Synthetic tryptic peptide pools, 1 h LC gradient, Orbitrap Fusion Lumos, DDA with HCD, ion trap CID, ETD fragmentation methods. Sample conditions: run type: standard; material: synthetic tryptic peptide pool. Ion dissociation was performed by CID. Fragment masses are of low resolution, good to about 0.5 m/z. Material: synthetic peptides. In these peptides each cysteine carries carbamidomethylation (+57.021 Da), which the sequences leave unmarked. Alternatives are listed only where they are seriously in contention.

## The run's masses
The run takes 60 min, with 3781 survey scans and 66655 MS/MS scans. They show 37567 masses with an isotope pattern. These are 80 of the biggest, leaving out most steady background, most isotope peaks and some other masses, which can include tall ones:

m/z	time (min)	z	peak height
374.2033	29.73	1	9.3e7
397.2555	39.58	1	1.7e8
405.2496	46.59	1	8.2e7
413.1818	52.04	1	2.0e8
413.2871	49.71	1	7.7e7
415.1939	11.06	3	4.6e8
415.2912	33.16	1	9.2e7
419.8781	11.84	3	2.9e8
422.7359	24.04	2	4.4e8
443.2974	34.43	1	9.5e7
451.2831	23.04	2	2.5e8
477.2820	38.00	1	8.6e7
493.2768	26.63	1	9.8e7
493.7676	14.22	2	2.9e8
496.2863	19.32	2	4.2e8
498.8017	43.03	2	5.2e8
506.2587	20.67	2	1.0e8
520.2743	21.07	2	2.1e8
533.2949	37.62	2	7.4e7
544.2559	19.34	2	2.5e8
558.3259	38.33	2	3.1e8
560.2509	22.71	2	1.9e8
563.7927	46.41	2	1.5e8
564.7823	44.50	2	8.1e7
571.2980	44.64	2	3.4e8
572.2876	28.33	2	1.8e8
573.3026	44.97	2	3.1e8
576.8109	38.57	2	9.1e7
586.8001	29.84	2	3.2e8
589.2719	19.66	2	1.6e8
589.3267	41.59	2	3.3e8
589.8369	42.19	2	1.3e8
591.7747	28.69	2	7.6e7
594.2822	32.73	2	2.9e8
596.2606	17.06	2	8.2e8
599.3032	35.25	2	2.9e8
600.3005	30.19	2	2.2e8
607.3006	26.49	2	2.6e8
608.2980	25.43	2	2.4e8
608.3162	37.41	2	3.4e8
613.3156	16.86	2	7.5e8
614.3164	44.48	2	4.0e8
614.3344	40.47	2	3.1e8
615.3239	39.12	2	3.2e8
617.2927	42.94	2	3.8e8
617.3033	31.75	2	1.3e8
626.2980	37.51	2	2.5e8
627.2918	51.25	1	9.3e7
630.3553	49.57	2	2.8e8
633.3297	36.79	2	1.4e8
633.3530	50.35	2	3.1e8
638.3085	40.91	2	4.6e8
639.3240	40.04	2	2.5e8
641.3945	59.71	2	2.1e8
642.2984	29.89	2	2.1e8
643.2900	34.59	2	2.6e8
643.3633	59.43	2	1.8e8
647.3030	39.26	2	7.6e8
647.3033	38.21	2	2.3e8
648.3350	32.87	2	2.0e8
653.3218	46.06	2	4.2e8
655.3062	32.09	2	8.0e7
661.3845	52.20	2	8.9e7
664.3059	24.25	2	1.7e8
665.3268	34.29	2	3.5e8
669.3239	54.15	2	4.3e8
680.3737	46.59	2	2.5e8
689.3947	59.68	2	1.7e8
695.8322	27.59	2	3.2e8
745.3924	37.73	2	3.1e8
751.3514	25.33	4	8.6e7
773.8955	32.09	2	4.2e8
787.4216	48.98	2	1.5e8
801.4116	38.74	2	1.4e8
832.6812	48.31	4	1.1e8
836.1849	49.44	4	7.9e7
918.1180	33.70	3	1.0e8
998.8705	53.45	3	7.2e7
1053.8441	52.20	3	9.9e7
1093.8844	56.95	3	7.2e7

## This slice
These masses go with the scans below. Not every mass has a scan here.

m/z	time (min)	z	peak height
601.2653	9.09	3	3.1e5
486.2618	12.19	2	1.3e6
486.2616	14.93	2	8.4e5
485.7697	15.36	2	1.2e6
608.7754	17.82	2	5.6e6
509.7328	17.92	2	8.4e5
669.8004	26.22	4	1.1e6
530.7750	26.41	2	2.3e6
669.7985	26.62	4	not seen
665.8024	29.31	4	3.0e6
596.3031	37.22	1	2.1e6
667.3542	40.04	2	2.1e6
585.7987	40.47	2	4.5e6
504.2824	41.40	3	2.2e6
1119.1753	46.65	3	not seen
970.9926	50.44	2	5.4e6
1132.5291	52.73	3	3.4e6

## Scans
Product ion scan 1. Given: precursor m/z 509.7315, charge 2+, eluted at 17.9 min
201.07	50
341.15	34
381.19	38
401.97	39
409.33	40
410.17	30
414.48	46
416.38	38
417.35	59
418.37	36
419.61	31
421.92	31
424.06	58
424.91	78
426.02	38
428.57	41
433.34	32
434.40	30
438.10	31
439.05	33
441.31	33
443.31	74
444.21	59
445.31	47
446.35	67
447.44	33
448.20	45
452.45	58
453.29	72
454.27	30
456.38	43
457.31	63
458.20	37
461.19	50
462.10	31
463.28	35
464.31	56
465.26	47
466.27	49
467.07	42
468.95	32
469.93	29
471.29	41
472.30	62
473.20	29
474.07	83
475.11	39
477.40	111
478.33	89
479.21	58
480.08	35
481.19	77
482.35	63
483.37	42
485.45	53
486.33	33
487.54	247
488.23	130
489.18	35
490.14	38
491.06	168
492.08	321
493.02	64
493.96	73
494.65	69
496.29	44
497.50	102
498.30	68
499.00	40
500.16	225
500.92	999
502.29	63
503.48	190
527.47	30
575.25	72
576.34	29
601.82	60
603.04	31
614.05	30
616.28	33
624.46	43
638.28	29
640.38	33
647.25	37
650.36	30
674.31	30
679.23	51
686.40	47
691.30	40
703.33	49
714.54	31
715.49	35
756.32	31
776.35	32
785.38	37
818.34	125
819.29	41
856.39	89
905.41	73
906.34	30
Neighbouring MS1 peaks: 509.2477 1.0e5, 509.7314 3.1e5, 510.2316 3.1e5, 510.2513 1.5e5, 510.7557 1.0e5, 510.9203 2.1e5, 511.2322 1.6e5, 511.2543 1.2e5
Candidates:
#1 ISDQGHFAGS	99%
What each peak is: 201.07 is b2, 381.19 is y4, 500.92 is prec-H2O++, 575.25 is y6, 576.34 is y6 13C, 638.28 is b6, 703.33 is y7, 785.38 is b7, 818.34 is y8, 819.29 is y8 13C, 856.39 is b8, 905.41 is y9, 906.34 is y9 13C

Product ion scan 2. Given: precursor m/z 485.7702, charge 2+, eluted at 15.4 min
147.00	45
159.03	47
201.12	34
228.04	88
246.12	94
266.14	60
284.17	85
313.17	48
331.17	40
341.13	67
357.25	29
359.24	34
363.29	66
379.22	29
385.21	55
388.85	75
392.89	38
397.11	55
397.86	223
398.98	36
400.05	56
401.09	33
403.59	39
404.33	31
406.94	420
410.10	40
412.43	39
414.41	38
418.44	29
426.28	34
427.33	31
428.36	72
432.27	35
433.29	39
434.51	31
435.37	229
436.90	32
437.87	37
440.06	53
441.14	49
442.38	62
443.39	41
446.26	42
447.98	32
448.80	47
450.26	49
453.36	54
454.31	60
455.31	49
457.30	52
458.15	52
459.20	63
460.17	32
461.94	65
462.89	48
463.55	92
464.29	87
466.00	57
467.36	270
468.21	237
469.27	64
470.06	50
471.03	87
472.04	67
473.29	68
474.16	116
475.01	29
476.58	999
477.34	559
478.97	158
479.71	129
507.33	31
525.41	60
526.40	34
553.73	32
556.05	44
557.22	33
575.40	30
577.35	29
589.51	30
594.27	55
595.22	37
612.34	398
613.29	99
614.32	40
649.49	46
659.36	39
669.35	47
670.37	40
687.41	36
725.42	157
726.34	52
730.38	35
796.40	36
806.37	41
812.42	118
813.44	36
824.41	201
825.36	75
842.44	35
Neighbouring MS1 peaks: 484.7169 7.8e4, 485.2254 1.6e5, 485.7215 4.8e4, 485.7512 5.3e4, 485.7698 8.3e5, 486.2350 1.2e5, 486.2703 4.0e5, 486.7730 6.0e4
Candidates:
#1 TGSLSQLHK	99%
What each peak is: 159.03 is b2, 228.04 is b3-H2O, 246.12 is b3, 266.14 is y2-H2O, 284.17 is y2, 341.13 is b4-H2O, 359.24 is b4, 379.22 is y3-H2O, 397.86 is y7-H2O++, 406.94 is y7++, 435.37 is y8++, 446.26 is b5, 476.58 is prec-H2O++, 612.34 is y5, 613.29 is y5 13C, 669.35 is b7-H2O, 687.41 is b7, 725.42 is y6, 726.34 is y6 13C, 806.37 is b8-H2O, 812.42 is y7, 813.44 is y7 13C, 824.41 is b8, 825.36 is b8 13C

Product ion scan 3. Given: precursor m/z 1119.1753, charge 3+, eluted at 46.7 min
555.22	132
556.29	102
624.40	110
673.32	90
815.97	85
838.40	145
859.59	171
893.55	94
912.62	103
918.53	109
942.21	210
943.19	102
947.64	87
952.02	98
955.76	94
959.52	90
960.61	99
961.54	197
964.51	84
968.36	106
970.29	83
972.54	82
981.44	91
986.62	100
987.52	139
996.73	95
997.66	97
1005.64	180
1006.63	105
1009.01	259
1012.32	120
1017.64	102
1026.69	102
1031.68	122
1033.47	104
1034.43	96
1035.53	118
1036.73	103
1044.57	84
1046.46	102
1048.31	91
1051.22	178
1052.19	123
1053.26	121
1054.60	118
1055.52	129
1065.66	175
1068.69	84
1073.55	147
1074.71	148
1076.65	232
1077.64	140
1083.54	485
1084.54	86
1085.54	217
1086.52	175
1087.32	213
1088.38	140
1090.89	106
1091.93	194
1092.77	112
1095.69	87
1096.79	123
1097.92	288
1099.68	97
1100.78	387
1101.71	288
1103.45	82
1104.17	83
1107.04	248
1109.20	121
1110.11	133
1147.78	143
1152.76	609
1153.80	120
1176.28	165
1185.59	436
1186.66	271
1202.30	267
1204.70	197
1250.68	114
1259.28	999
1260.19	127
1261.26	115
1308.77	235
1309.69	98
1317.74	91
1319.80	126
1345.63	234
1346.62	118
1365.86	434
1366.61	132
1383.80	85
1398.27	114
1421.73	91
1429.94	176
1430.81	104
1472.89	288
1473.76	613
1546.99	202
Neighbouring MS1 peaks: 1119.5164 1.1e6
Candidates:
#1 M(+15.99)DFSQNVNVSSLSGHNYLCPNDWLLNEGK as its M+1 isotope	85%
What each peak is: 838.40 is b7, 859.59 is y7 or y14-H2O++, 1005.64 is b18++, 1009.01 is y17++, 1033.47 is b9-H2O, 1065.66 is y18++, 1085.54 is b19++, 1109.20 is y19++, 1152.76 is y20++, 1185.59 is y10, 1186.66 is y10 13C, 1202.30 is y21++, 1259.28 is y22++, 1308.77 is y23++, 1345.63 is y11, 1346.62 is y11 13C, 1365.86 is y24++, 1398.27 is b24++, 1429.94 is y25++, 1546.99 is y27++

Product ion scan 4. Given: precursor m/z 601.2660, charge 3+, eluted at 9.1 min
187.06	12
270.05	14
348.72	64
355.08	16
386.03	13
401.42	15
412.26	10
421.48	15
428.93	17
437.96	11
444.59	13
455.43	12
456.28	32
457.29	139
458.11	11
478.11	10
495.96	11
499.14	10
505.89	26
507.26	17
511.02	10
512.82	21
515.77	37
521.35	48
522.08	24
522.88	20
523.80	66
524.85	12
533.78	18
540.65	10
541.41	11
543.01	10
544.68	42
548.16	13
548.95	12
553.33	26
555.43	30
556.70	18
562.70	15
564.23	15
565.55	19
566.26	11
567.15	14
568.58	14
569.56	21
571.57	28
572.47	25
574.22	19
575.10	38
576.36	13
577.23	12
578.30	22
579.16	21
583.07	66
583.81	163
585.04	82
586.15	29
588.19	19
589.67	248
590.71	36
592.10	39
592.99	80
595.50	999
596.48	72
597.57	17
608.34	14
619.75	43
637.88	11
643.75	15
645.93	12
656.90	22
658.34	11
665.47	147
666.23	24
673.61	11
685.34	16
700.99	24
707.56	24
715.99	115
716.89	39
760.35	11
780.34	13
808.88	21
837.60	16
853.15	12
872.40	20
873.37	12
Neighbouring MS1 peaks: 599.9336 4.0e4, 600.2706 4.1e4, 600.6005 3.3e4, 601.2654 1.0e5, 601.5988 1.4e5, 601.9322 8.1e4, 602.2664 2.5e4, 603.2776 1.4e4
Candidates:
#1 QGGETCQQGCPGRNPR	99%
What each peak is: 457.29 is y8++, 521.35 is y9++, 595.50 is prec-H2O+++, 665.47 is y11++, 715.99 is y12++, 808.88 is y14++

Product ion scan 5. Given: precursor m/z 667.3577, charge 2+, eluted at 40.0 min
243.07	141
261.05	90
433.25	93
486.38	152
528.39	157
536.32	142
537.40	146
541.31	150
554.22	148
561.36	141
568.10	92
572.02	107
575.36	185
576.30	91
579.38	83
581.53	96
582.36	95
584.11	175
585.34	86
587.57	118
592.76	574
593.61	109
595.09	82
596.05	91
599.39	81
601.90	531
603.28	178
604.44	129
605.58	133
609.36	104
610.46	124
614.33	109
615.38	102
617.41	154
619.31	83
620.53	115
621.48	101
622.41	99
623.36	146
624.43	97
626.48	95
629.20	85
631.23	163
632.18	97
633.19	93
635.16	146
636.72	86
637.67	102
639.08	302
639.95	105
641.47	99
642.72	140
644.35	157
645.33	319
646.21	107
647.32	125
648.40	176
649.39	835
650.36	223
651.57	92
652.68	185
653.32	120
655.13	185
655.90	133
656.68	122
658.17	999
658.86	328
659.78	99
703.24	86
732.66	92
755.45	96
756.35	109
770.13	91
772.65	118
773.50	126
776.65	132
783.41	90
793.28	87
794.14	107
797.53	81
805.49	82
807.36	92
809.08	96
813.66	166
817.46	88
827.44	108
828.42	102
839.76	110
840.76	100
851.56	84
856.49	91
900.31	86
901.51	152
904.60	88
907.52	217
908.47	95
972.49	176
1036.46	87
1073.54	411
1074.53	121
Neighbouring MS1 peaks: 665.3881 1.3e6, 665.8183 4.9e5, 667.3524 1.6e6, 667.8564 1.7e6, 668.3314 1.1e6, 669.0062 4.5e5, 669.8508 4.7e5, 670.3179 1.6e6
Candidates:
#1 LALENMTKATEL	99%
What each peak is: 433.25 is y4, 541.31 is b5, 561.36 is y5, 601.90 is b11++ or y11-H2O++, 644.35 is y6-H2O or a6, 645.33 is y6-NH3, 646.21 is y6-NH3 13C, 658.17 is prec-H2O++, 756.35 is b7-NH3, 901.51 is b8, 907.52 is y8, 908.47 is y8 13C, 972.49 is b9, 1036.46 is y9, 1073.54 is b10, 1074.53 is b10 13C

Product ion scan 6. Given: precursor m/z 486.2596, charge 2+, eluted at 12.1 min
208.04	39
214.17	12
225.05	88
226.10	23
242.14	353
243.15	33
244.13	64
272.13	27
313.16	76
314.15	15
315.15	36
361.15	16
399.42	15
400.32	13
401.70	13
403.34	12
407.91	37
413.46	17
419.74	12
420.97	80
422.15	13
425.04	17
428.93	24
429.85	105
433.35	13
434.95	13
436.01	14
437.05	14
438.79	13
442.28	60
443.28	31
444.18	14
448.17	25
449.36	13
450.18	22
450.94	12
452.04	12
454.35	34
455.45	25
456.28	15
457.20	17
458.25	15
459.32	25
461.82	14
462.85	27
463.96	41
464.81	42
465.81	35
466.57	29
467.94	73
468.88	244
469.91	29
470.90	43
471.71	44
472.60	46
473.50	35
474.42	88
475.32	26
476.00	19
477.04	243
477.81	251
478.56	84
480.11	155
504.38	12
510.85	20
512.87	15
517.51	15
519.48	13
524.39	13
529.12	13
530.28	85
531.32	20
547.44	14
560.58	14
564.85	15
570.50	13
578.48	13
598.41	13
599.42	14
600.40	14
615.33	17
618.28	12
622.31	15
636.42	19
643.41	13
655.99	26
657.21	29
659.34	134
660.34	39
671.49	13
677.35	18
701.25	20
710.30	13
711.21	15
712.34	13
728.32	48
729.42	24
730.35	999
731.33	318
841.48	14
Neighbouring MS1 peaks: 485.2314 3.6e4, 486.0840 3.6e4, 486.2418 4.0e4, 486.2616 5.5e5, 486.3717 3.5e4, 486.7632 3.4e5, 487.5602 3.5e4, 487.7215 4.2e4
Candidates:
#1 LQAESQAPK	99%
What each peak is: 225.05 is b2-NH3, 242.14 is b2, 244.13 is y2, 313.16 is b3, 315.15 is y3, 429.85 is y8++, 442.28 is b4, 477.04 is prec-H2O++, 530.28 is y5, 531.32 is y5 13C, 657.21 is b6, 659.34 is y6, 660.34 is y6 13C, 728.32 is b7, 729.42 is b7 13C, 730.35 is y7, 731.33 is y7 13C

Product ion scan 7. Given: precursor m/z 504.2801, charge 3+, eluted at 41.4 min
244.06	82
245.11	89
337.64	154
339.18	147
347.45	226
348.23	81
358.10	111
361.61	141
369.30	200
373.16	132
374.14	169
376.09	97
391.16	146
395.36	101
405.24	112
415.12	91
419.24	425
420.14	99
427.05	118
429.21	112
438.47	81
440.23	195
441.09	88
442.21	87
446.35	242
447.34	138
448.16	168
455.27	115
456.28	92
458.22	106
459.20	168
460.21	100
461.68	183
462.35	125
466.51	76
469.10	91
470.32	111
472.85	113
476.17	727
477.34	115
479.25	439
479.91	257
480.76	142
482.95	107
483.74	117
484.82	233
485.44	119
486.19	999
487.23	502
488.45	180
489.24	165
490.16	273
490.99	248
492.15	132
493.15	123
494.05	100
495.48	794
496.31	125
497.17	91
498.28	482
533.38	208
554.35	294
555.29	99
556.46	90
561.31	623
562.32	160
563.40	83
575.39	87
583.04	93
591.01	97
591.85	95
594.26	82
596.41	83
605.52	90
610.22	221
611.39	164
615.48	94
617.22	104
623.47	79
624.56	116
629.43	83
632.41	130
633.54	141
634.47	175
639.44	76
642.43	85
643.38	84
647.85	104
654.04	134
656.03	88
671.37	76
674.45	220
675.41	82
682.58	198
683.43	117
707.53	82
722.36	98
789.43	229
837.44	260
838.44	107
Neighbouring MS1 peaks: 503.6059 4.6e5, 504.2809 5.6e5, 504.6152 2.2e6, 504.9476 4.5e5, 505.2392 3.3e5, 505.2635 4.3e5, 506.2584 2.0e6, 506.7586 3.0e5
Candidates:
#1 FGIHVPADLDVTVK	99%
What each peak is: 395.36 is y7++, 419.24 is b8++, 446.35 is y4, 455.27 is b4, 476.17 is b9++, 479.25 is y9++, 498.28 is prec-H2O+++, 533.38 is b10++, 554.35 is b5, 555.29 is b5 13C, 561.31 is y5, 562.32 is y5 13C, 583.04 is b11++, 623.47 is a6, 633.54 is b12++, 654.04 is y12++, 674.45 is y6, 675.41 is y6 13C, 682.58 is y13++, 722.36 is b7, 789.43 is y7, 837.44 is b8, 838.44 is b8 13C

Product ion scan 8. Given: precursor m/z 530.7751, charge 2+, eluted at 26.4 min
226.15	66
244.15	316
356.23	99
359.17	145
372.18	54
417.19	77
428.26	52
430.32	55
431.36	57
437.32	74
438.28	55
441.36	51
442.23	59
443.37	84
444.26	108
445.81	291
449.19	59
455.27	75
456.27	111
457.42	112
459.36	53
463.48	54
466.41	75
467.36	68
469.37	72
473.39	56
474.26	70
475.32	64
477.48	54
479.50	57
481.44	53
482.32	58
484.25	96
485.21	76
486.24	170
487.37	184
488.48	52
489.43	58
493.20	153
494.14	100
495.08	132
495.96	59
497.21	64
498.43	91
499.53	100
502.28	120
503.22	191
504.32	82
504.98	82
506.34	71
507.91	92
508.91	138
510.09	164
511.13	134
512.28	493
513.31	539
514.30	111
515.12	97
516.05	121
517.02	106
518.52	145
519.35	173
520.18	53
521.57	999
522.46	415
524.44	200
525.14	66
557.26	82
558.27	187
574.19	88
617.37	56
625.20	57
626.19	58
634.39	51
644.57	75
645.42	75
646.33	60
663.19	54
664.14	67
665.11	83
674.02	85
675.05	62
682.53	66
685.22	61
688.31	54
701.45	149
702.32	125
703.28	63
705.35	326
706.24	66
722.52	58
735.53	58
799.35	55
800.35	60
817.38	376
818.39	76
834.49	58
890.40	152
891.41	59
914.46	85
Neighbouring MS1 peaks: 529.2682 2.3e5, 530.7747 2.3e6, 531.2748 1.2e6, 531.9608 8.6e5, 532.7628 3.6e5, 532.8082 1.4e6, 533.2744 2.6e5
Candidates:
#1 GLGQFAQDPK	99%
What each peak is: 226.15 is y2-H2O, 244.15 is y2, 356.23 is b4, 359.17 is y3, 445.81 is y8++, 486.24 is b5-NH3, 487.37 is y4, 488.48 is y4 13C, 502.28 is y9++, 503.22 is b5, 504.32 is b5 13C, 521.57 is prec-H2O++, 557.26 is b6-NH3, 558.27 is y5, 574.19 is b6, 688.31 is y6-NH3, 705.35 is y6, 706.24 is y6 13C, 799.35 is b8-H2O, 800.35 is b8-NH3, 817.38 is b8, 818.39 is b8 13C, 890.40 is y8, 891.41 is y8 13C, 914.46 is b9

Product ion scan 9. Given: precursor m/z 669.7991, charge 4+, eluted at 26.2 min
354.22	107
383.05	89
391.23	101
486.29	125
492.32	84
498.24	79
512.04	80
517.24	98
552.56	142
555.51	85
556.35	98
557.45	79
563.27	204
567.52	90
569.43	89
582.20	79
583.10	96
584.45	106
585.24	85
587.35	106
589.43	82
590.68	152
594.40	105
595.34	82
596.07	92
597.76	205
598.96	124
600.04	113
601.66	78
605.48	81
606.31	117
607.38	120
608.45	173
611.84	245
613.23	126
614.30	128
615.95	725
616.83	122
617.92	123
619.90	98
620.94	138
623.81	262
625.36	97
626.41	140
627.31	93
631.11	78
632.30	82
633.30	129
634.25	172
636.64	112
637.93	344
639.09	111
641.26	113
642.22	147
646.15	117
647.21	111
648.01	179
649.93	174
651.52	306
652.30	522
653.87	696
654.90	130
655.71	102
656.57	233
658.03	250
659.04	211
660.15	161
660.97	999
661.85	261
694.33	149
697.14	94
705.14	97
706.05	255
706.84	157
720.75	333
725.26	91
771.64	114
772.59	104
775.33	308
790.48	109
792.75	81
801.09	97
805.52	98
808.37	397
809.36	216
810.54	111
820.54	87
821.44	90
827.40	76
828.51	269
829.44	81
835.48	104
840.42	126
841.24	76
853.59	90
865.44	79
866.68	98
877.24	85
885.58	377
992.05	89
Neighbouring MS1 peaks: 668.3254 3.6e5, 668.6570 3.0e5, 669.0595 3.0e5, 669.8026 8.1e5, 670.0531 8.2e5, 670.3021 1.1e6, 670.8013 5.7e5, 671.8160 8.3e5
Candidates:
#1 SEHYAAPQLHGYGPM(+15.99)NVNMAAHHGA	98%
What each peak is: 354.22 is b3, 492.32 is y5, 517.24 is b4, 563.27 is y6, 633.30 is y12++, 694.33 is y7, 720.75 is y21+++, 775.33 is y22+++, 808.37 is y8, 809.36 is y8 13C, 828.51 is b15++, 840.42 is y16++, 885.58 is b16++, 992.05 is b18++

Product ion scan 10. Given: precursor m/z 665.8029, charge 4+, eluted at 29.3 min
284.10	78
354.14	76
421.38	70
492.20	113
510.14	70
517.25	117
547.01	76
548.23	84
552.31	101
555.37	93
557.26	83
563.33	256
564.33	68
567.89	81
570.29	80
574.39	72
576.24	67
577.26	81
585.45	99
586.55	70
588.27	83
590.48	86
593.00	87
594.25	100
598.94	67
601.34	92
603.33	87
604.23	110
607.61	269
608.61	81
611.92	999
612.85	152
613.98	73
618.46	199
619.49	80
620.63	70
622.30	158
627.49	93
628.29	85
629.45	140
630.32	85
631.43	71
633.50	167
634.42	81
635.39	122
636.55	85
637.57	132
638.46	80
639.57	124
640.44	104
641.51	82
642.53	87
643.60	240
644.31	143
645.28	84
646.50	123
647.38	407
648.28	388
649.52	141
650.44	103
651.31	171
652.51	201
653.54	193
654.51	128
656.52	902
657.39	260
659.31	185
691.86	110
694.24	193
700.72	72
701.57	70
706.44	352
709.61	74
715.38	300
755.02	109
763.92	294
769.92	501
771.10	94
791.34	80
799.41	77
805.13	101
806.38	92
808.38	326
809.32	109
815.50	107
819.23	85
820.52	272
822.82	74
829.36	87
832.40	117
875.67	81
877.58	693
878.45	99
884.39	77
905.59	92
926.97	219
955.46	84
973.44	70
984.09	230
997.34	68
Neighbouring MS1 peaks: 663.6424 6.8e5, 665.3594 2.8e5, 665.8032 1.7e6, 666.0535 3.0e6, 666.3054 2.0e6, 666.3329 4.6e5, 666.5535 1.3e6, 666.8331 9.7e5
Against scan 9, the neutral mass is about 15.98 Da lighter. Recurring here: that scan's b3, b4, y5, y6, y7 and y8. Moved by the same mass, divided by the ion's charge: scan 9's b15++ to 820.52, b16++ to 877.58, b18++ to 984.09, y16++ to 832.40, y22+++ to 769.92.
Candidates:
#1 SEHYAAPQLHGYGPMNVNMAAHHGA	99%
What each peak is: 284.10 is y3, 354.14 is b3, 421.38 is y4, 492.20 is y5, 517.25 is b4, 563.33 is y6, 564.33 is y6 13C, 570.29 is b5-H2O, 588.27 is b5, 656.52 is b18+++, 659.31 is b6, 694.24 is y7, 706.44 is b13++, 755.02 is b14++, 763.92 is y15++, 769.92 is y22+++, 808.38 is y8, 809.32 is y8 13C, 820.52 is b15++, 832.40 is y16++, 877.58 is b16++, 884.39 is b8, 926.97 is b17++, 984.09 is b18++, 997.34 is b9

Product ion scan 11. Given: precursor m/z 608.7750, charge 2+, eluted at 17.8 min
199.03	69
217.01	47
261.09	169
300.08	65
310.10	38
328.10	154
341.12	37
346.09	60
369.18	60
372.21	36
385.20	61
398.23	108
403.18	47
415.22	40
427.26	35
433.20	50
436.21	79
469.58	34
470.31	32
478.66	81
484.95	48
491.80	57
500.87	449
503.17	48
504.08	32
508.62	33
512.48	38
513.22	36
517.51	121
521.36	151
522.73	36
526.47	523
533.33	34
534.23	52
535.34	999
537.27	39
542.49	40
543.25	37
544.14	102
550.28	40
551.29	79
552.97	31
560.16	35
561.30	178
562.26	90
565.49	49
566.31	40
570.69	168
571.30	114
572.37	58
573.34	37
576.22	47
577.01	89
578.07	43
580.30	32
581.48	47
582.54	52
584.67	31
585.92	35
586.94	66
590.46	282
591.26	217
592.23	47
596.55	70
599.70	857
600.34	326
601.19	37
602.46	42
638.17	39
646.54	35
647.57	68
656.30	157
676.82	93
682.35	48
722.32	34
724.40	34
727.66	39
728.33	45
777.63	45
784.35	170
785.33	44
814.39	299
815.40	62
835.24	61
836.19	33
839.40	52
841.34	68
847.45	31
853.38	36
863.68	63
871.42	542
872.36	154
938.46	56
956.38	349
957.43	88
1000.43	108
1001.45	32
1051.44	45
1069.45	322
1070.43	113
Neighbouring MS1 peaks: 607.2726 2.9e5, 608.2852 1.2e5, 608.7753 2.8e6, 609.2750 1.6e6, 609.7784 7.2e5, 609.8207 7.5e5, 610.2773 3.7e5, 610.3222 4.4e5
Candidates:
#1 DTEGPRQGDLE	99%
What each peak is: 199.03 is b2-H2O, 217.01 is b2, 261.09 is y2, 328.10 is b3-H2O, 346.09 is b3, 385.20 is b4-H2O, 403.18 is b4, 415.22 is y4-H2O, 433.20 is y4, 478.66 is b9++, 500.87 is y9++, 535.34 is b10++, 544.14 is y5-NH3, 561.30 is y5, 599.70 is prec-H2O++, 656.30 is b6, 784.35 is b7, 785.33 is b7 13C, 814.39 is y7, 815.40 is y7 13C, 841.34 is b8, 853.38 is y8-H2O, 871.42 is y8, 872.36 is y8 13C, 938.46 is b9-H2O, 956.38 is b9, 957.43 is b9 13C, 1000.43 is y9, 1001.45 is y9 13C, 1051.44 is b10-H2O, 1069.45 is b10, 1070.43 is b10 13C

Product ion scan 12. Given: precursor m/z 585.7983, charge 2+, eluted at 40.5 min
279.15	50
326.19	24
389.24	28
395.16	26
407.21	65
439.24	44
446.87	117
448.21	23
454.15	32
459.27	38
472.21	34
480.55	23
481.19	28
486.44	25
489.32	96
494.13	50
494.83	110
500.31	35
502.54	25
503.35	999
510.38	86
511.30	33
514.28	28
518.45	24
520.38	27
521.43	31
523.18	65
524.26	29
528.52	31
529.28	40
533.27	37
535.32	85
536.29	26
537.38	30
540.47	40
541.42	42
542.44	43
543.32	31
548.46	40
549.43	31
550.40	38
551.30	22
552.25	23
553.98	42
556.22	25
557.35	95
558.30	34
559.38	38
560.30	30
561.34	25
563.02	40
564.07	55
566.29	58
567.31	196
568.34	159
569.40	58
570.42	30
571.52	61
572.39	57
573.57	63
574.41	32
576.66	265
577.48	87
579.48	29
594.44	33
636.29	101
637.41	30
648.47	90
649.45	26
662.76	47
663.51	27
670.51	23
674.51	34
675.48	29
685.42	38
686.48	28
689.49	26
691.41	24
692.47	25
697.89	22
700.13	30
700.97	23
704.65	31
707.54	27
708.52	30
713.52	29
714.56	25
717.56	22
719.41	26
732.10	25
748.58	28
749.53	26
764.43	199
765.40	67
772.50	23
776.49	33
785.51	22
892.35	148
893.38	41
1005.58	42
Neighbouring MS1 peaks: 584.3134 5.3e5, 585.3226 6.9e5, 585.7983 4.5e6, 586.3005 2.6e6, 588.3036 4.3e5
Candidates:
#1 HDAAQLQQLF	99%
What each peak is: 279.15 is y2, 389.24 is y3-H2O, 395.16 is b4, 407.21 is y3, 446.87 is b8++, 503.35 is b9++, 523.18 is b5, 524.26 is b5 13C, 535.32 is y4, 536.29 is y4 13C, 576.66 is prec-H2O++, 636.29 is b6, 637.41 is b6 13C, 648.47 is y5, 649.45 is y5 13C, 764.43 is b7, 765.40 is b7 13C, 776.49 is y6, 892.35 is b8, 893.38 is b8 13C, 1005.58 is b9

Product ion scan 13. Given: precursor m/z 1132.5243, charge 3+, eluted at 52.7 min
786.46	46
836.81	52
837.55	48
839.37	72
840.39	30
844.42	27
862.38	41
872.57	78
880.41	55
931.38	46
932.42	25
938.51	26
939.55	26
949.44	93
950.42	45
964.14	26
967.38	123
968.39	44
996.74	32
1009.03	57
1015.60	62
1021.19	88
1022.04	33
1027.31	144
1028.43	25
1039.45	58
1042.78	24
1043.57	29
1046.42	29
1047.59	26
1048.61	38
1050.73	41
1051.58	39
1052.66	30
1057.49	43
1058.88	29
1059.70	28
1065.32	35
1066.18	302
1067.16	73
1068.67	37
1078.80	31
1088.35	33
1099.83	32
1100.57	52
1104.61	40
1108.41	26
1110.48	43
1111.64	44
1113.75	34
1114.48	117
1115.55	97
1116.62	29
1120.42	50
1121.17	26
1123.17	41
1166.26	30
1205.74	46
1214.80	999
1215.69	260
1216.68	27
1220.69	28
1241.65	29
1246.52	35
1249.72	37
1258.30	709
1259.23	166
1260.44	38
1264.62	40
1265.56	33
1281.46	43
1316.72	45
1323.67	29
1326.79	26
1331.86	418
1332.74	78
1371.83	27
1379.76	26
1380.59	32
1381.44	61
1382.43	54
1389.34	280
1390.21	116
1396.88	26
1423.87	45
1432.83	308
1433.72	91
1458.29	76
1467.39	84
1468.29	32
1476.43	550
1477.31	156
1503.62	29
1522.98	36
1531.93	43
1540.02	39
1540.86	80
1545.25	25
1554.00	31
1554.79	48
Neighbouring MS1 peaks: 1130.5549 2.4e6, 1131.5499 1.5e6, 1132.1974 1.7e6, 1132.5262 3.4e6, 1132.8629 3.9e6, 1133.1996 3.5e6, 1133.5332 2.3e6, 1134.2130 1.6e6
Candidates:
#1 DSIQSSDFSPTVNCLATGSWDSTVHIWDLR as its M+1 isotope	80%
#2 DSIQSSDFSPTVN(+0.98)CLATGSWDSTVHIWDLR	5%
Deamidation and a 13C precursor both add about 1 Da.
What each peak is, taking the likeliest candidate: 880.41 is b8, 938.51 is y7, 949.44 is b9-H2O, 967.38 is b9, 968.39 is b9 13C, 1027.31 is y27+++, 1066.18 is y18++, 1214.80 is y21++, 1241.65 is y10, 1258.30 is y22++, 1264.62 is b12, 1265.56 is b12 13C, 1331.86 is y23++, 1389.34 is y24++, 1432.83 is y25++, 1467.39 is y26-H2O++, 1476.43 is y26++

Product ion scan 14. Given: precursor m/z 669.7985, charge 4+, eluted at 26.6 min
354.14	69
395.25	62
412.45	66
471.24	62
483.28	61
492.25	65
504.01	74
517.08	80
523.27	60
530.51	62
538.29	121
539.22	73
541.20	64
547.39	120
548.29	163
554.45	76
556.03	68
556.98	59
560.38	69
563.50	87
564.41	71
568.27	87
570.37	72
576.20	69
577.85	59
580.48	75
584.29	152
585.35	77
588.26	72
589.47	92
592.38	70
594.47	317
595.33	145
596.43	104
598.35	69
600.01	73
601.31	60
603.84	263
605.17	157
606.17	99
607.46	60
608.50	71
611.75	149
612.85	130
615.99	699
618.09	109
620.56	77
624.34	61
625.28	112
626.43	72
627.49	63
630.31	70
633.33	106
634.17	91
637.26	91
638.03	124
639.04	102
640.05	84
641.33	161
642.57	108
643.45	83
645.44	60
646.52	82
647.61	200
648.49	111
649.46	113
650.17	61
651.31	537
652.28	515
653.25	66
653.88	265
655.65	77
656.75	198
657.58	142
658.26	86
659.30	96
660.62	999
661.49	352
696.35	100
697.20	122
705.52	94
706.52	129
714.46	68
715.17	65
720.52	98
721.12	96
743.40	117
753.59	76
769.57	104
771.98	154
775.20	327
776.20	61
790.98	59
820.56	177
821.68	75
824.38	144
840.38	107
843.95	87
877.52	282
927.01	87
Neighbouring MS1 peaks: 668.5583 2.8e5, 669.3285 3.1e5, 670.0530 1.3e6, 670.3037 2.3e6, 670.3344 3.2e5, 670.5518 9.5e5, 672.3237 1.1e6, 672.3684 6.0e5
Same precursor as scan 9 and at about the same time. A modification may sit on another residue here, which would move the fragments between the two sites. The peaks in common include scan 9's b3, b4, y5, y12++, y16++ and y22+++.
Candidates:
#1 SEHYAAPQLHGYGPMNVNM(+15.99)AAHHGA	98%
What each peak is: 354.14 is b3, 492.25 is y5, 517.08 is b4, 588.26 is b5, 633.33 is y12++, 659.30 is b6, 706.52 is b13++, 743.40 is y14++, 771.98 is y15++, 775.20 is y22+++, 820.56 is b15++, 824.38 is y8, 840.38 is y16++, 877.52 is b16++, 927.01 is b17++

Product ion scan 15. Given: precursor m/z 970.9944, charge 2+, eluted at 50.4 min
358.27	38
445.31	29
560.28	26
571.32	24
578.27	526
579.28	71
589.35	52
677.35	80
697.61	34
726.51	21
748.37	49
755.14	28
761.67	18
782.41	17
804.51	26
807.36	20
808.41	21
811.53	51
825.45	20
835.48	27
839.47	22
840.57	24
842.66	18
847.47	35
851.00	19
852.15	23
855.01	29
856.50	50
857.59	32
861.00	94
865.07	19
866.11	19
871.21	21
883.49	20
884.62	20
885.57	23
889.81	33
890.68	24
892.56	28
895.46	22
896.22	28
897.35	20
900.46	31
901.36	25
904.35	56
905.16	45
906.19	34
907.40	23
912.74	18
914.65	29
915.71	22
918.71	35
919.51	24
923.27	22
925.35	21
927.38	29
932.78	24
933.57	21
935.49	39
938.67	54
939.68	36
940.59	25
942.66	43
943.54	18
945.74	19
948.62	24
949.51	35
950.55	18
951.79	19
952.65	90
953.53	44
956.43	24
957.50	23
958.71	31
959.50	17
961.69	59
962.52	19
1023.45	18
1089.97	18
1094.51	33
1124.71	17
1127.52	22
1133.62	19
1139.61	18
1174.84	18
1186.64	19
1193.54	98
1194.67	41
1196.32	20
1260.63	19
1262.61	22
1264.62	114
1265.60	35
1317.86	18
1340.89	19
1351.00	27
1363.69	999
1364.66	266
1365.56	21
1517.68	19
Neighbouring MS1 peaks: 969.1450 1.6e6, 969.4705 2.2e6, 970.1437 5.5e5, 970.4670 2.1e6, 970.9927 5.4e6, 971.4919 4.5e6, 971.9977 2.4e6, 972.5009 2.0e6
Candidates:
#1 VIEEHFGPNAVAVPFLSD	99%
What each peak is: 560.28 is y5-H2O, 578.27 is y5, 579.28 is y5 13C, 677.35 is y6, 748.37 is y7, 847.47 is y8, 861.00 is b16++, 900.46 is y9-H2O, 1023.45 is b9, 1094.51 is b10, 1193.54 is b11, 1194.67 is b11 13C, 1264.62 is b12, 1265.60 is b12 13C, 1363.69 is b13, 1364.66 is b13 13C

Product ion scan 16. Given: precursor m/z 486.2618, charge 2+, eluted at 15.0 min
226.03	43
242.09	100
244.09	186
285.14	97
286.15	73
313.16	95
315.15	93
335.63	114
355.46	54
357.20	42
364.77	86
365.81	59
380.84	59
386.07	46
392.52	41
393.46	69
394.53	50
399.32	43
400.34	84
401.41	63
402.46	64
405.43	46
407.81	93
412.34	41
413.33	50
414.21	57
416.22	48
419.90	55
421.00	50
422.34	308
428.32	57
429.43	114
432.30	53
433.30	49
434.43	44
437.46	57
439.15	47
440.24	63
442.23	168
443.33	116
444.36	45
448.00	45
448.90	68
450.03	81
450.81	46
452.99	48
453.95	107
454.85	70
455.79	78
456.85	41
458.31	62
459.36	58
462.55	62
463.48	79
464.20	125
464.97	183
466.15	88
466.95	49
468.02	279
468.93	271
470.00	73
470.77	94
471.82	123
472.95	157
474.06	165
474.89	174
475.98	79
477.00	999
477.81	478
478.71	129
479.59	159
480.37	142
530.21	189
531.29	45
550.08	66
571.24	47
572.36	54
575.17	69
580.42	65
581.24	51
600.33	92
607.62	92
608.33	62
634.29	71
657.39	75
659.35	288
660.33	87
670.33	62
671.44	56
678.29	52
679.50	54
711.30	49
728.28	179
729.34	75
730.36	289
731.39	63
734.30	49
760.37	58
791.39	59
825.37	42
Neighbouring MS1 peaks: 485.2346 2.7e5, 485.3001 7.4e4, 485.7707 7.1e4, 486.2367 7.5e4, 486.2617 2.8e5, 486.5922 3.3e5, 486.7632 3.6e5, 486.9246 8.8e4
Same precursor as scan 6, but 3 min later. Recurring here: that scan's b3, b4, b7, y2, y3, y5, y6 and y7.
Candidates:
#1 LQAESQAPK	99%
What each peak is: 242.09 is b2, 244.09 is y2, 285.14 is a3, 313.16 is b3, 315.15 is y3, 442.23 is b4, 477.00 is prec-H2O++, 530.21 is y5, 531.29 is y5 13C, 659.35 is y6, 660.33 is y6 13C, 711.30 is b7-NH3, 728.28 is b7, 729.34 is b7 13C, 730.36 is y7, 731.39 is y7 13C, 825.37 is b8

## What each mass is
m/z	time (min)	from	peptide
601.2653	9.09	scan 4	QGGETCQQGCPGRNPR
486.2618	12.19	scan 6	LQAESQAPK
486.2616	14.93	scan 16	LQAESQAPK
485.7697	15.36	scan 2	TGSLSQLHK
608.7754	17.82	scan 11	DTEGPRQGDLE
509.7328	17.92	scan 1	ISDQGHFAGS
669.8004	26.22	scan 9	SEHYAAPQLHGYGPM(+15.99)NVNMAAHHGA
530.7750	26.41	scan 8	GLGQFAQDPK
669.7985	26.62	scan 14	SEHYAAPQLHGYGPMNVNM(+15.99)AAHHGA
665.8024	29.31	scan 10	SEHYAAPQLHGYGPMNVNMAAHHGA
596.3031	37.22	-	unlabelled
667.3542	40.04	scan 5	LALENMTKATEL
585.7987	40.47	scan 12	HDAAQLQQLF
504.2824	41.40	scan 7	FGIHVPADLDVTVK
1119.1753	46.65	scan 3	M(+15.99)DFSQNVNVSSLSGHNYLCPNDWLLNEGK as its M+1 isotope
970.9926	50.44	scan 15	VIEEHFGPNAVAVPFLSD
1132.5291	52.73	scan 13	DSIQSSDFSPTVNCLATGSWDSTVHIWDLR as its M+1 isotope (uncertain)